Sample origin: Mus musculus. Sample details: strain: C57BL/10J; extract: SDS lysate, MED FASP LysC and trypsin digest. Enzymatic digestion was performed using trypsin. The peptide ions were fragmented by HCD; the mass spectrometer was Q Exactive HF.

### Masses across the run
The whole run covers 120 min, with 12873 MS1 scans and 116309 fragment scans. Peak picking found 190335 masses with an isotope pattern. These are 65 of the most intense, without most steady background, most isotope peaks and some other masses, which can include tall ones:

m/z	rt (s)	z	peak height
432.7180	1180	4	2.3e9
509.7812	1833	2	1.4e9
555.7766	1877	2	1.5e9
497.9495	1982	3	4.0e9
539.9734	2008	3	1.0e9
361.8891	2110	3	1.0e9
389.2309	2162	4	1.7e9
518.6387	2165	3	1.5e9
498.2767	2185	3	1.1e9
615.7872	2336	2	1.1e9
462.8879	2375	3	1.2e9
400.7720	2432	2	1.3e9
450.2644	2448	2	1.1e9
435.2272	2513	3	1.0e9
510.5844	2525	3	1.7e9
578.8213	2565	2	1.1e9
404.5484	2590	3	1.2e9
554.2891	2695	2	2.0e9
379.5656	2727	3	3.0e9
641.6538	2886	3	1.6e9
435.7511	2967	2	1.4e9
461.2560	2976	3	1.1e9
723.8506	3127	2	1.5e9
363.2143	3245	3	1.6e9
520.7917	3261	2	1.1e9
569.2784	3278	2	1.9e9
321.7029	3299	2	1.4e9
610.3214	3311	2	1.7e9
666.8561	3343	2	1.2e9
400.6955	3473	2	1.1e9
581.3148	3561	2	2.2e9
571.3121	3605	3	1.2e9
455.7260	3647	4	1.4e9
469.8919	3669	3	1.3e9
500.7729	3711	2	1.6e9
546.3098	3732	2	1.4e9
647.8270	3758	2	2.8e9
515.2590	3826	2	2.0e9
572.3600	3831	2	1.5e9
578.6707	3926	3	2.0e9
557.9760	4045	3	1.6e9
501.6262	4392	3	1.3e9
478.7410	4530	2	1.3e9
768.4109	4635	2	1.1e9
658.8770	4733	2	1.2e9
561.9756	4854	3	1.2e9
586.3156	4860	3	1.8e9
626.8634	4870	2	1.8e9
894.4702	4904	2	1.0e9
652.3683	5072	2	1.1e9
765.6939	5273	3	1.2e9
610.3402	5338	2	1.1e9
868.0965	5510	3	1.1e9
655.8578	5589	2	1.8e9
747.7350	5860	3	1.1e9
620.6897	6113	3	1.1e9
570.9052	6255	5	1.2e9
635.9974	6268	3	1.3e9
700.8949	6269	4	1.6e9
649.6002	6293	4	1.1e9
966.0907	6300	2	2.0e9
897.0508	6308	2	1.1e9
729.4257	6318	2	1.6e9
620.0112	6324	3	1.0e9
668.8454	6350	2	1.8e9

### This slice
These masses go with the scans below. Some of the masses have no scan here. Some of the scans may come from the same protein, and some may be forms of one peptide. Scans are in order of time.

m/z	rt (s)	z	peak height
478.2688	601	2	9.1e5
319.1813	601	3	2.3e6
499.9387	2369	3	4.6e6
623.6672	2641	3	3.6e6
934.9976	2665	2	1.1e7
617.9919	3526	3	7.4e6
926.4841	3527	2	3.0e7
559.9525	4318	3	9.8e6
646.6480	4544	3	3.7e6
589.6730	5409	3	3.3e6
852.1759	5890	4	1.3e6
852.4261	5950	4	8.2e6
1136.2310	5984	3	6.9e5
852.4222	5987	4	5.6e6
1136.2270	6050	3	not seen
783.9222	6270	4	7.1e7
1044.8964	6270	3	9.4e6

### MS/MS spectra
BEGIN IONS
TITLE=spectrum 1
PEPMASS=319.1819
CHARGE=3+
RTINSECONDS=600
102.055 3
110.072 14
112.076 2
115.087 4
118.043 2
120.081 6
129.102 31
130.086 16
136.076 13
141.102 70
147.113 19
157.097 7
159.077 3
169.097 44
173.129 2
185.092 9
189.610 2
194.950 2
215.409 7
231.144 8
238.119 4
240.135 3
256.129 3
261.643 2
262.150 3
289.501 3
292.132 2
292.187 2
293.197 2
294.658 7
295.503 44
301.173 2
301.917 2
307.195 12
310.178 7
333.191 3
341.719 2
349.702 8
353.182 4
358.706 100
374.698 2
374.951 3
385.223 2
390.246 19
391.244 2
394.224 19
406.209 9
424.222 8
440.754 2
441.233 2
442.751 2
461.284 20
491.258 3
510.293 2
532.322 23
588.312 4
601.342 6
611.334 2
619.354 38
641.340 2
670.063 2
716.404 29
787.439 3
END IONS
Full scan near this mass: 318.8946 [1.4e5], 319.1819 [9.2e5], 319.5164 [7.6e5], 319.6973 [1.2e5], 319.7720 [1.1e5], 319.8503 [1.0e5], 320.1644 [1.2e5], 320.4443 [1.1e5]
Peptide candidates:
- APAPSAASRK, probability 99%
Protein: Synapsin-2 (Syn2, Q64332)
Ion assignments: 358.706: y7^2; 141.102: a2; 169.097: b2; 295.503: y9^3; 619.354: y6; 129.102: y1-18; 716.404: y7; 532.322: y5; 461.284: y4; 394.224: y8^2; 147.113: y1; 390.246: y3; 130.086: y1-17; 185.092: int PS; 406.209: b5-18; 424.222: b5; 349.702: y7-18^2; 231.144: y4^2; 310.178: y6^2; 157.097: int PS-28; 601.342: y6-18; 238.119: int APS-18; 353.182: int PAPS; 256.129: int APS; 240.135: b3; 787.439: y8; 159.077: int SA; 442.751: y9^2; 385.223: y8-18^2; 301.173: y6-18^2

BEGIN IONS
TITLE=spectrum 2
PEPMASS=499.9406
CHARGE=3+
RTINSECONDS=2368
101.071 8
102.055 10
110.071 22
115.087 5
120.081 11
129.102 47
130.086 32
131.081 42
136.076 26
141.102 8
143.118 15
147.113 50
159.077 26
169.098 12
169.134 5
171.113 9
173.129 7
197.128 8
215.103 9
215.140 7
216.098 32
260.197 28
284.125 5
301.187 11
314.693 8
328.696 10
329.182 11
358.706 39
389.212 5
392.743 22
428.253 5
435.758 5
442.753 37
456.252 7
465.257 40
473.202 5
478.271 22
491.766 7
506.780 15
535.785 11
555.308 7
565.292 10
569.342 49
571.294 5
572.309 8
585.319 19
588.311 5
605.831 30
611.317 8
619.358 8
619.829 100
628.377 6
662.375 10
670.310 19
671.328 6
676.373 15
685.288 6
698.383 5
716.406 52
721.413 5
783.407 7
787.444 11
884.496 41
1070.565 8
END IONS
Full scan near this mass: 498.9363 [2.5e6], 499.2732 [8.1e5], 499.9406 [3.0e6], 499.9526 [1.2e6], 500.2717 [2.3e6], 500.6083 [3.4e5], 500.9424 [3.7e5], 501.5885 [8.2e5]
Relative to scan 1, the neutral mass is about 542.28 Da heavier. Recurring here: scan 1's y1, y6, y7, y7^2, y8 and y9^2.
Peptide candidates:
- SAGLVDAPAPSAASRK, probability 99%
Protein: Synapsin-2 (Syn2, Q64332)
Ion assignments: 716.406: y7; 147.113: y1; 129.102: y1-18; 131.081: a2; 884.496: y9; 358.706: y7^2; 442.753: y9^2; 130.086: y1-17; 216.098: b3; 159.077: b2; 478.271: y10^2; 585.319: y12^2; 143.118: int GL-28; 169.098: int AP; 787.444: y8; 329.182: b4; 301.187: a4; 535.785: y11^2; 171.113: int GL; 215.103: int VD; 1070.565: y11; 141.102: int AP-28; 619.358: y6; 284.125: int DAP; 428.253: b5

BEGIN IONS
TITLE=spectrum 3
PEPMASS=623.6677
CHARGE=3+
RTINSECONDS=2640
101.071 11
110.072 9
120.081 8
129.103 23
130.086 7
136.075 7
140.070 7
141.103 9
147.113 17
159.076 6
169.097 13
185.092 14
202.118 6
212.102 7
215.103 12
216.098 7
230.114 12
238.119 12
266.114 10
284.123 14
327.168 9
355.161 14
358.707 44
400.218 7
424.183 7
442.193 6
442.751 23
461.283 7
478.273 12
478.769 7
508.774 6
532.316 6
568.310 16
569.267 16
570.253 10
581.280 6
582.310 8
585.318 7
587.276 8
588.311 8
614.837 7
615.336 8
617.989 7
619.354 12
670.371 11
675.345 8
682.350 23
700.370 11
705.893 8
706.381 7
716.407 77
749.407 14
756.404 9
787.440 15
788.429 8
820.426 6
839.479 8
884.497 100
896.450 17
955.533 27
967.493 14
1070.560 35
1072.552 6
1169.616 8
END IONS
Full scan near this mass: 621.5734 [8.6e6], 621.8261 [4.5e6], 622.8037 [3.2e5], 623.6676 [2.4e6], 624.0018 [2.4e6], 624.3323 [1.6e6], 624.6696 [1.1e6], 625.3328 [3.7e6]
Against scan 2, the neutral mass is about 371.18 Da heavier. Shared peaks include that scan's y7, y7^2, y8, y9, y9^2, y10^2, y11 and y12^2. Shifted by that mass: that scan's b3 to 587.276 (b7 here), b4 to 700.370 (b8 here).
Peptide candidates:
- QTAASAGLVDAPAPSAASRK, probability 99%
Protein: Synapsin-2 (Syn2, Q64332)
Ion assignments: 884.497: y9; 716.407: y7; 358.707: y7^2; 1070.560: y11; 955.533: y10; 442.751: y9^2; 682.350: b8-18; 129.103: y1-18; 147.113: y1; 896.450: b10-18; 569.267: b7-18; 787.440: y8; 749.407: y16^2; 355.161: b4-17; 284.123: b3-17; 185.092: int PS; 967.493: b11-18; 169.097: int AP; 215.103: int VD; 478.273: y10^2; 230.114: b2; 619.354: y6; 101.071: a1; 700.370: b8; 670.371: y14^2; 570.253: b7-17; 141.103: int AP-28; 327.168: int APSA; 705.893: y15^2; 1169.616: y12; 587.276: b7; 130.086: y1-17; 585.318: y12^2; 212.102: b2-18; 617.989: precursor-17^3; 216.098: int SAG; 461.283: y4; 442.193: b5-17; 159.076: int AS; 532.316: y5; 202.118: a2

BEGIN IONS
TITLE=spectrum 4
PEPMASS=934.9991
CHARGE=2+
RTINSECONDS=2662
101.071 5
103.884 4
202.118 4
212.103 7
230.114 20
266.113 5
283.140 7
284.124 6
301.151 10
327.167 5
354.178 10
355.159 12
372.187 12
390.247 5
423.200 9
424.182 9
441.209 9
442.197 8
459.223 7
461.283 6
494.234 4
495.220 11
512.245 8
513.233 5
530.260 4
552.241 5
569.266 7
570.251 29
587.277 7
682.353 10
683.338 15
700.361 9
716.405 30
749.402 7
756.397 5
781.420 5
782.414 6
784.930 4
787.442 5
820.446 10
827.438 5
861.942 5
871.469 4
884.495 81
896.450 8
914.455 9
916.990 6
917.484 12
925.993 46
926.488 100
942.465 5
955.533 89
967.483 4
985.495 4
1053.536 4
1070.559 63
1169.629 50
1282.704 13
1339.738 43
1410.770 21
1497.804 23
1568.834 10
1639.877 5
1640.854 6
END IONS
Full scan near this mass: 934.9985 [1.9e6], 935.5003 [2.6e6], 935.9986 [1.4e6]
Same neutral mass as scan 3, at another charge and at about the same time. Recurring here: scan 3's y4, y7, y8, y9, y10, y11, y12 and y16^2.
Peptide candidates:
- QTAASAGLVDAPAPSAASRK, probability 99%
Protein: Synapsin-2 (Syn2, Q64332)
Ion assignments: 926.488: precursor-17^2; 955.533: y10; 884.495: y9; 1070.559: y11; 1169.629: y12; 925.993: precursor-18^2; 1339.738: y14; 716.405: y7; 570.251: b7-17; 1497.804: y16; 1410.770: y15; 230.114: b2; 683.338: b8-17; 1282.704: y13; 355.159: b4-17; 372.187: b4; 820.446: y18^2; 1568.834: y17; 682.353: b8-18; 354.178: b4-18; 301.151: b3; 914.455: b10; 441.209: b5-18; 700.361: b8; 896.450: b10-18; 442.197: b5-17; 512.245: b6-18; 212.103: b2-18; 749.402: y16^2; 459.223: b5; 569.266: b7-18; 283.140: b3-18; 587.277: b7; 461.283: y4; 284.124: b3-17; 1639.877: y18; 390.247: y3; 513.233: b6-17; 781.420: b9-18; 861.942: b19^2; 327.167: int APSA; 787.442: y8; 101.071: a1; 530.260: b6; 784.930: y17^2; 202.118: a2; 1053.536: y11-17; 967.483: b11-18; 985.495: b11

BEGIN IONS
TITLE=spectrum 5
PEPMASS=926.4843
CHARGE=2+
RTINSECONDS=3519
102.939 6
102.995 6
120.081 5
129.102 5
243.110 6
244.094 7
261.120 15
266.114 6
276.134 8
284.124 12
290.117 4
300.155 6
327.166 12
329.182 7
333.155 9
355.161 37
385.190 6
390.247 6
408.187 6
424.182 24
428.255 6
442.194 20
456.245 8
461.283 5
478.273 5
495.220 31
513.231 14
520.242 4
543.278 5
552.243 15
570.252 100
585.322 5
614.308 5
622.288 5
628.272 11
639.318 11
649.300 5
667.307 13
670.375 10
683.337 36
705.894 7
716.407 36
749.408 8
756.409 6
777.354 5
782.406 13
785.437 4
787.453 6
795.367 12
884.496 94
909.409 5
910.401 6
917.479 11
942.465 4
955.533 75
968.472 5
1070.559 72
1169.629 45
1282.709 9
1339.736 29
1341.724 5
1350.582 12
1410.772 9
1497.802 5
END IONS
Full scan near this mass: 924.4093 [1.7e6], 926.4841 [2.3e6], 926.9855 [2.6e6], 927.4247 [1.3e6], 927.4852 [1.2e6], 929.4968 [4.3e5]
Relative to scan 3, the neutral mass is about 17.03 Da lighter. Shared peaks include scan 3's y10, y10^2, y11, y12, y12^2, y14^2, y15^2 and y16^2. Shifted by that mass: scan 3's b7 to 570.252, b8 to 683.337.
Peptide candidates:
- (pyro)-QTAASAGLVDAPAPSAASRK, probability 99%
Protein: Synapsin-2 (Syn2, Q64332)
Ion assignments: 570.252: b7; 884.496: y9; 955.533: y10; 1070.559: y11; 1169.629: y12; 355.161: b4; 716.407: y7; 683.337: b8; 495.220: b6-18; 1339.736: y14; 424.182: b5-18; 442.194: b5; 552.243: b7-18; 513.231: b6; 782.406: b9; 284.124: b3; 327.166: a4; 917.479: precursor-18^2; 670.375: y14^2; 1282.709: y13; 1410.772: y15; 749.408: y16^2; 329.182: int SAGL; 705.894: y15^2; 390.247: y3; 266.114: b3-18; 461.283: y4; 478.273: y10^2; 1497.802: y16; 585.322: y12^2; 968.472: b11; 129.102: y1-18

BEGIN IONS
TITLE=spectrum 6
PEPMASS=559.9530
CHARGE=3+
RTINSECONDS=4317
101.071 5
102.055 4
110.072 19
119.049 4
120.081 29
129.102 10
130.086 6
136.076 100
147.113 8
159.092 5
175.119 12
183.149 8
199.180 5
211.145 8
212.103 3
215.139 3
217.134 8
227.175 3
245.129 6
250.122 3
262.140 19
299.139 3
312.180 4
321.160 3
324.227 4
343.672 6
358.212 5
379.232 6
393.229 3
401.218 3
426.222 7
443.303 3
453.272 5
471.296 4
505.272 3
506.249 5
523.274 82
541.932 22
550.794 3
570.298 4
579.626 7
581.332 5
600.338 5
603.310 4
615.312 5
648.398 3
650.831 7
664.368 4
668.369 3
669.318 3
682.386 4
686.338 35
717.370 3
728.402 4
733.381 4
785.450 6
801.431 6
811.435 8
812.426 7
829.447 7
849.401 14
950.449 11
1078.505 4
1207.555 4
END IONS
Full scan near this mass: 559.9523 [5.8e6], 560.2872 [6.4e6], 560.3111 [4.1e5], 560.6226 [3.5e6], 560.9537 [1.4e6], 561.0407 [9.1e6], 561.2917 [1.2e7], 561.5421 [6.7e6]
Peptide candidates:
- FPLIEQTYYPNHR, probability 99%
Protein: Synapsin-2 (Syn2, Q64332)
Ion assignments: 136.076: imm(Y); 523.274: y4; 686.338: y5; 120.081: imm(F); 262.140: y4^2; 110.072: imm(H); 849.401: y6; 175.119: y1; 950.449: y7; 217.134: a2; 811.435: b7-18; 183.149: int PL-28; 211.145: int PL; 426.222: y3; 812.426: b7-17; 829.447: b7; 245.129: b2; 343.672: y5^2; 600.338: b5; 199.180: int LI-28; 101.071: imm(Q); 506.249: y4-17; 453.272: int PLIE; 581.332: int PLIEQ; 358.212: b3; 1207.555: y9; 728.402: b6; 312.180: y2; 471.296: b4; 1078.505: y8; 324.227: int PLI; 102.055: imm(E); 212.103: int PN; 443.303: a4; 227.175: int LI; 717.370: y11^2

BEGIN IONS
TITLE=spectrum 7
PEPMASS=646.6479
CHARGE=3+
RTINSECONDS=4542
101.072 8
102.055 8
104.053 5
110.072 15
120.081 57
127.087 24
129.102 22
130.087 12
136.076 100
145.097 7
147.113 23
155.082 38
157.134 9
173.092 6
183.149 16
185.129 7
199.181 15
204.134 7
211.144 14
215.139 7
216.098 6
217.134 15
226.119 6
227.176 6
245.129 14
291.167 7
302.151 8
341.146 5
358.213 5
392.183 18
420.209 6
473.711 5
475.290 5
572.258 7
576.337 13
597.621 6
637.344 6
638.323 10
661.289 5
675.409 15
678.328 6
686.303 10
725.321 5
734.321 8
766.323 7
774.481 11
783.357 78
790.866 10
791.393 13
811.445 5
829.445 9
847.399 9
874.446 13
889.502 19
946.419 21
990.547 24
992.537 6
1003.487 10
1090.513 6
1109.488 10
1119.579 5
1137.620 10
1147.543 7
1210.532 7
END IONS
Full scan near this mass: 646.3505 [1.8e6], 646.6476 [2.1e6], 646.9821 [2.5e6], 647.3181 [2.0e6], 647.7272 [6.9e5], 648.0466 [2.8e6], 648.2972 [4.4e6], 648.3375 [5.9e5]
Against scan 6, the neutral mass is about 260.08 Da heavier. The peaks in common include scan 6's b2, b3 and b7. Moved by the same mass, divided by the ion's charge: that scan's y2 to 572.258 (y4 here), y3 to 686.303 (y5 here), y4 to 783.357 (y6 here), y4^2 to 392.183 (y6^2 here), y5 to 946.419 (y7 here).
Peptide candidates:
- FPLIEQTYYPNHREM, probability 99%
Protein: Synapsin-2 (Syn2, Q64332)
Ion assignments: 136.076: imm(Y); 783.357: y6; 120.081: imm(F); 946.419: y7; 392.183: y6^2; 183.149: int PL-28; 110.072: imm(H); 217.134: a2; 199.181: int LI-28; 211.144: int PL; 245.129: b2; 686.303: y5; 790.866: y12^2; 1109.488: y8; 847.399: y13^2; 829.445: b7; 734.321: y11^2; 101.072: imm(Q); 102.055: imm(E); 766.323: y6-17; 572.258: y4; 1210.532: y9; 227.176: int LI; 597.621: y14^3; 104.053: imm(M); 725.321: y11-18^2; 473.711: y7^2; 661.289: y10-17^2; 358.213: b3

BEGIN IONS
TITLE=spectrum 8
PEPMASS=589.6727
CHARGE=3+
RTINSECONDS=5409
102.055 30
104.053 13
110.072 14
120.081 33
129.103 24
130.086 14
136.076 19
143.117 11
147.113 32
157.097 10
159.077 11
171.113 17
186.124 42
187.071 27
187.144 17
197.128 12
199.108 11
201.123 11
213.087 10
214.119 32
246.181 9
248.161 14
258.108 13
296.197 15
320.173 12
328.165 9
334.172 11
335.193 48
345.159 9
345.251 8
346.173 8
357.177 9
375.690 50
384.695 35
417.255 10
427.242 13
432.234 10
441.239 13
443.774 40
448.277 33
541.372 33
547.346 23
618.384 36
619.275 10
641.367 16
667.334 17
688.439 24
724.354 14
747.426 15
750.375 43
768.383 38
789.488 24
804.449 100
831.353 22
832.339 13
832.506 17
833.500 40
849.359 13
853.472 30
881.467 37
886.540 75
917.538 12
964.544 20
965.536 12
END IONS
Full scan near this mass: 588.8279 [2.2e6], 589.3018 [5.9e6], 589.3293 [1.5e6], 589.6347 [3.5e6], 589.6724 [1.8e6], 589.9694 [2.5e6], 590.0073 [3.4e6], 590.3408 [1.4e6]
Peptide candidates:
- HREMLTLPTFPVVVK, probability 99%
Protein: Synapsin-2 (Syn2, Q64332)
Ion assignments: 886.540: y8; 375.690: b6-18^2; 750.375: b6-18; 443.774: y8^2; 768.383: b6; 881.467: b7; 384.695: b6^2; 120.081: imm(F); 541.372: y5; 147.113: y1; 853.472: a7; 102.055: imm(E); 789.488: y7; 129.103: y1-18; 688.439: y6; 667.334: b5; 641.367: int PTFPVV; 296.197: int PVV; 110.072: imm(H); 130.086: y1-17; 104.053: imm(M); 441.239: b7^2; 334.172: b5^2; 432.234: b7-18^2; 246.181: y2; 345.251: y3

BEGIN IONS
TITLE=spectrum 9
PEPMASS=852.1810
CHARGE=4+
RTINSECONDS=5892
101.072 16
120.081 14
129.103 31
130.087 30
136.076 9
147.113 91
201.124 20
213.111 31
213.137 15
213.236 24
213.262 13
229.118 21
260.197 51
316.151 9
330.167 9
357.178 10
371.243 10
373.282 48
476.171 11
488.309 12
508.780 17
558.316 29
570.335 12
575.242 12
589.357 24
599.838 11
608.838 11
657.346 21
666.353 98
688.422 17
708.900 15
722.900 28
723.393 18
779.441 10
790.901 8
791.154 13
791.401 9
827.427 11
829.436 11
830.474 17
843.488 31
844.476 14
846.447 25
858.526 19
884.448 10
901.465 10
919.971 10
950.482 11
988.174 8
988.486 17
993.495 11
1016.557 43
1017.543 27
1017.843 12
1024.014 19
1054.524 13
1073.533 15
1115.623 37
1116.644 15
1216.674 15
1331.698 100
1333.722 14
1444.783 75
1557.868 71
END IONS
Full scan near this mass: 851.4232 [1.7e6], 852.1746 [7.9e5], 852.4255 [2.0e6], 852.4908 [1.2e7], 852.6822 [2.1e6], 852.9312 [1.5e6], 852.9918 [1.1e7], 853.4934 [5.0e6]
Peptide candidates:
- VEQAEFSELNLVAHADGTYAVDMQVLRNGTK, probability 90%
Protein: Synapsin-2 (Syn2, Q64332)
Ion assignments: 1331.698: y12; 666.353: y12^2; 147.113: y1; 129.103: y1-18; 130.087: y1-17; 657.346: y12-18^2; 229.118: b2; 201.124: a2; 1024.014: y19^2; 988.486: y18^2; 688.422: y6; 101.072: imm(Q); 1073.533: y20^2; 120.081: imm(F); 950.482: y26^3; 829.436: y23^3; 993.495: y27^3; 919.971: y17^2; 901.465: y25^3; 357.178: b3; 884.448: y16^2; 136.076: imm(Y); 330.167: int SEL

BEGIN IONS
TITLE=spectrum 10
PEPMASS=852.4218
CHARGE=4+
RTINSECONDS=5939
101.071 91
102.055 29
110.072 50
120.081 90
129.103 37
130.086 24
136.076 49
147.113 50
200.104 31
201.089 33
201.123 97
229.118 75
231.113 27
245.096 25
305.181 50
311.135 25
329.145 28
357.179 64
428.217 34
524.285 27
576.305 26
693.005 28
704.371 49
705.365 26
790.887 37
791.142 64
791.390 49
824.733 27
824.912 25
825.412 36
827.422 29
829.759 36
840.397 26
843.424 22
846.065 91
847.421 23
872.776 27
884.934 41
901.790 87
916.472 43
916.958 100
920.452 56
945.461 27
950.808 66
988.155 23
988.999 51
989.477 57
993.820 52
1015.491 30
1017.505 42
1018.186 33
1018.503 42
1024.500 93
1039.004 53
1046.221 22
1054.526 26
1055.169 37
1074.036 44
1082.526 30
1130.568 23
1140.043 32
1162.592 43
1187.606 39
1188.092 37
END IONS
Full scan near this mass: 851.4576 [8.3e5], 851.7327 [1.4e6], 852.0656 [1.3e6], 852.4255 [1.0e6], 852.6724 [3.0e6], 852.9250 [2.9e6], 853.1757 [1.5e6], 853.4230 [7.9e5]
Against scan 9, this peptide measures about 0.96 Da heavier. Shared peaks include that scan's b2, b3 and y1. Shifted by that mass, divided by the ion's charge: that scan's y16^2 to 884.934, y17^2 to 920.452, y19^2 to 1024.500, y20^2 to 1074.036, y23^3 to 829.759.
Peptide candidates:
- VEQAEFSELNLVAHADGTYAVDMQVLRN(deam)GTK, probability 95%
Protein: Synapsin-2 (Syn2, Q64332)
Ion assignments: 201.123: a2; 1024.500: y19^2; 101.071: imm(Q); 120.081: imm(F); 901.790: y25^3; 229.118: b2; 950.808: y26^3; 357.179: b3; 920.452: y17^2; 993.820: y27^3; 110.072: imm(H); 147.113: y1; 305.181: y3; 136.076: imm(Y); 1074.036: y20^2; 1162.592: y10; 1017.505: y28^3; 884.934: y16^2; 1187.606: y22^2; 129.103: y1-18; 829.759: y23^3; 428.217: b4; 201.089: int AE; 200.104: int QA; 1015.491: b9-18; 827.422: y15^2; 102.055: imm(E); 329.145: int EQA; 524.285: y9^2; 872.776: y24^3; 576.305: y5; 311.135: int EQA-18; 130.086: y1-17; 1130.568: y21^2

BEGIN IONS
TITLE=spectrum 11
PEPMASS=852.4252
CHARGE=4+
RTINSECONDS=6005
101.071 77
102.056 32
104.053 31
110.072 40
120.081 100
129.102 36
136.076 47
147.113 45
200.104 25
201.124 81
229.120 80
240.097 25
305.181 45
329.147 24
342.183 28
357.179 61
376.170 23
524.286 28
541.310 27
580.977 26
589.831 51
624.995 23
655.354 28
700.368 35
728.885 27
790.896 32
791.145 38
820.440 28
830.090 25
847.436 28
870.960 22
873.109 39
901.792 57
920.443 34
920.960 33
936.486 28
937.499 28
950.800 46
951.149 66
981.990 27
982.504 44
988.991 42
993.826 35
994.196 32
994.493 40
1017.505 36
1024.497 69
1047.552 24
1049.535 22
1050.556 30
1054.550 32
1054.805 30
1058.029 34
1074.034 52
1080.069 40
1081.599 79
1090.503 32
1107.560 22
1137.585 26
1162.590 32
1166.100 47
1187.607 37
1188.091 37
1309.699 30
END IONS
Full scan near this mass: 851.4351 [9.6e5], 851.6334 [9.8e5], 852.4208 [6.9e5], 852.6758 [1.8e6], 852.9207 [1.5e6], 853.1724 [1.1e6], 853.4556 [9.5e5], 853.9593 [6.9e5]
Same precursor as scan 10. The peaks in common include that scan's y17^2, y19^2, y20^2, y22^2, y25^3, y26^3, y27^3 and y28^3.
Peptide candidates:
- VEQAEFSELNLVAHADGTYAVDMQVLRN(deam)GTK, probability 85%
Protein: Synapsin-2 (Syn2, Q64332)
Ion assignments: 120.081: imm(F); 201.124: a2; 229.120: b2; 101.071: imm(Q); 1024.497: y19^2; 357.179: b3; 901.792: y25^3; 1074.034: y20^2; 136.076: imm(Y); 950.800: y26^3; 305.181: y3; 147.113: y1; 988.991: y18^2; 110.072: imm(H); 1187.607: y22^2; 1017.505: y28^3; 129.102: y1-18; 993.826: y27^3; 920.443: y17^2; 1162.590: y10; 102.056: imm(E); 104.053: imm(M); 524.286: y9^2; 200.104: int QA; 329.147: int EQA; 1047.552: y9

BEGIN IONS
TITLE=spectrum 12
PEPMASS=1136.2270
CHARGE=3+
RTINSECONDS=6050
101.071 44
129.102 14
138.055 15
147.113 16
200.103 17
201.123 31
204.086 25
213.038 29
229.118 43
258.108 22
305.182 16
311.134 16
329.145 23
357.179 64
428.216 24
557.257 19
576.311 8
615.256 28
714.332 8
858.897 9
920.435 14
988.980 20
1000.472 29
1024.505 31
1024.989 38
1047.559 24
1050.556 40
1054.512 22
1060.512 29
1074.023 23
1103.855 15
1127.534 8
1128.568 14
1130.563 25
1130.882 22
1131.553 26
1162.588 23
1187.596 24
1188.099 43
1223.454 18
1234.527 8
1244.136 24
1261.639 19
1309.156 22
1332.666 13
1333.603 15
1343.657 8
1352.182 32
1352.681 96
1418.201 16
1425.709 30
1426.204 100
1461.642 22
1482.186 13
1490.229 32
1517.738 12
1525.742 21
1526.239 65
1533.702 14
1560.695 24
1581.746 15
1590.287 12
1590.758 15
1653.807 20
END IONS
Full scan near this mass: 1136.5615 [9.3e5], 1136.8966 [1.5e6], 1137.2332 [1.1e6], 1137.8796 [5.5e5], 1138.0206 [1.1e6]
The same neutral mass as scan 10, in a different charge state, but 2 min later. Recurring here: that scan's y1, y3, y5, y10, y19^2, y20^2, y21^2 and y22^2.
Peptide candidates:
- VEQAEFSELNLVAHADGTYAVDMQVLRN(deam)GTK, probability 98%
Protein: Synapsin-2 (Syn2, Q64332)
Ion assignments: 1426.204: y26^2+i; 1352.681: y25^2+i; 1526.239: y28^2+i; 357.179: b3; 101.071: imm(Q); 1188.099: y22^2+i; 229.118: b2; 1490.229: y27^2; 1352.182: y25^2; 201.123: a2; 1024.505: y19^2; 1425.709: y26^2; 1130.563: y21^2; 1047.559: y9; 1244.136: y23^2; 428.216: b4; 1187.596: y22^2; 1162.588: y10; 329.145: int EQA; 1074.023: y20^2; 1525.742: y28^2; 1653.807: y15; 988.980: y18^2; 557.257: b5; 305.182: y3; 311.134: int EQA-18; 147.113: y1; 129.102: y1-18; 576.311: y5; 1343.657: y25-17^2

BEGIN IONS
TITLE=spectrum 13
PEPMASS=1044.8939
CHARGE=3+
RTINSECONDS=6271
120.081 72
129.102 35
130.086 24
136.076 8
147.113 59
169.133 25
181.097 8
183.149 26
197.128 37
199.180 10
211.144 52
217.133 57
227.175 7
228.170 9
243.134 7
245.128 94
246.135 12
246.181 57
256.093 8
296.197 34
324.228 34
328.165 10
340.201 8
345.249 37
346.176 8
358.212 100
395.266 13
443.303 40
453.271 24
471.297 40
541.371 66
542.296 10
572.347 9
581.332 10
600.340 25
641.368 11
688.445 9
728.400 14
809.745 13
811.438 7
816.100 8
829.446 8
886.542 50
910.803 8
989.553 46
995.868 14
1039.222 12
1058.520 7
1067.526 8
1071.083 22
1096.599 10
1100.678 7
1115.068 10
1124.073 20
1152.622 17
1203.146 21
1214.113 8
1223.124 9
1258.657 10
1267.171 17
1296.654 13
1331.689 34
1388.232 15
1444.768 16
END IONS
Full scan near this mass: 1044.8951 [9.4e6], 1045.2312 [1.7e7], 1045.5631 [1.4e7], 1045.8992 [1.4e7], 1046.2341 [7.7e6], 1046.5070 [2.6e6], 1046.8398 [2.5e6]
Against scan 7, this peptide measures about 1194.74 Da heavier. Recurring here: scan 7's b2, b3 and b7. Moved by the same mass, divided by the ion's charge: that scan's y6^2 to 989.553 (y17^2 here), y7^2 to 1071.083 (y18^2 here), y11^2 to 1331.689 (y22^2 here), y12^2 to 1388.232 (y23^2 here), y13^2 to 1444.768 (y24^2 here).
Peptide candidates:
- FPLIEQTYYPNHREMLTLPTFPVVVK, probability 99%
Protein: Synapsin-2 (Syn2, Q64332)
Ion assignments: 358.212: b3; 245.128: b2; 120.081: imm(F); 541.371: y5; 147.113: y1; 246.181: y2; 217.133: a2; 211.144: int PL; 886.542: y8; 989.553: y17^2; 443.303: a4; 471.297: b4; 197.128: int PV; 345.249: y3; 129.102: y1-18; 324.228: int PLI; 1331.689: y22^2; 296.197: int PVV; 183.149: int PL-28; 600.340: b5; 169.133: int PV-28; 453.271: int PLIE; 130.086: y1-17; 1071.083: y18^2; 1203.146: y20^2; 1124.073: b18^2; 1267.171: y21^2; 1152.622: y19^2; 1444.768: y24^2; 1388.232: y23^2; 728.400: b6; 995.868: y25^3; 395.266: int PVVV; 1296.654: b21^2; 1039.222: precursor-17^3; 641.368: int PTFPVV; 199.180: int LI-28; 542.296: int PTFPV; 1115.068: b18-18^2; 1258.657: y21-17^2; 581.332: int PLIEQ; 328.165: int PTF-18; 688.445: y6; 572.347: a5; 228.170: y2-18; 1223.124: b20^2; 136.076: imm(Y); 1067.526: b17^2; 1214.113: b20-18^2; 340.201: b3-18; 346.176: int PTF; 829.446: b7; 227.175: int LI; 243.134: int IE; 811.438: b7-18; 1100.678: y10; 1058.520: b17-18^2

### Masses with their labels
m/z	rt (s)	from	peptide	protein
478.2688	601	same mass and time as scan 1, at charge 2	APAPSAASRK	Syn2
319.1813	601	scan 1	APAPSAASRK	Syn2
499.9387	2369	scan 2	SAGLVDAPAPSAASRK	Syn2
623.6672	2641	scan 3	QTAASAGLVDAPAPSAASRK	Syn2
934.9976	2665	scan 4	QTAASAGLVDAPAPSAASRK	Syn2
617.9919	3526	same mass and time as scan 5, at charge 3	(pyro)-QTAASAGLVDAPAPSAASRK	Syn2
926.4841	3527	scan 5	(pyro)-QTAASAGLVDAPAPSAASRK	Syn2
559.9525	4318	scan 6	FPLIEQTYYPNHR	Syn2
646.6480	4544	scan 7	FPLIEQTYYPNHREM	Syn2
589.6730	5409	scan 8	HREMLTLPTFPVVVK	Syn2
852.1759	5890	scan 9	VEQAEFSELNLVAHADGTYAVDMQVLRNGTK	Syn2
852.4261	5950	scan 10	VEQAEFSELNLVAHADGTYAVDMQVLRN(deam)GTK	Syn2
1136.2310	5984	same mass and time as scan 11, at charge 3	VEQAEFSELNLVAHADGTYAVDMQVLRN(deam)GTK	Syn2
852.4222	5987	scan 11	VEQAEFSELNLVAHADGTYAVDMQVLRN(deam)GTK	Syn2
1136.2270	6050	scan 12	VEQAEFSELNLVAHADGTYAVDMQVLRN(deam)GTK	Syn2
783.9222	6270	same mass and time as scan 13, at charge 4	FPLIEQTYYPNHREMLTLPTFPVVVK	Syn2
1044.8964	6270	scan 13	FPLIEQTYYPNHREMLTLPTFPVVVK	Syn2

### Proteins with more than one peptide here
- Scans 1, 2, 3, 4, 5, 6, 7, 8, 9, 10, 11, 12 and 13: 8 peptides of Synapsin-2 (Syn2, Q64332). These scans cover residues 94-113, 144-174 and 245-270 of its 586 residues.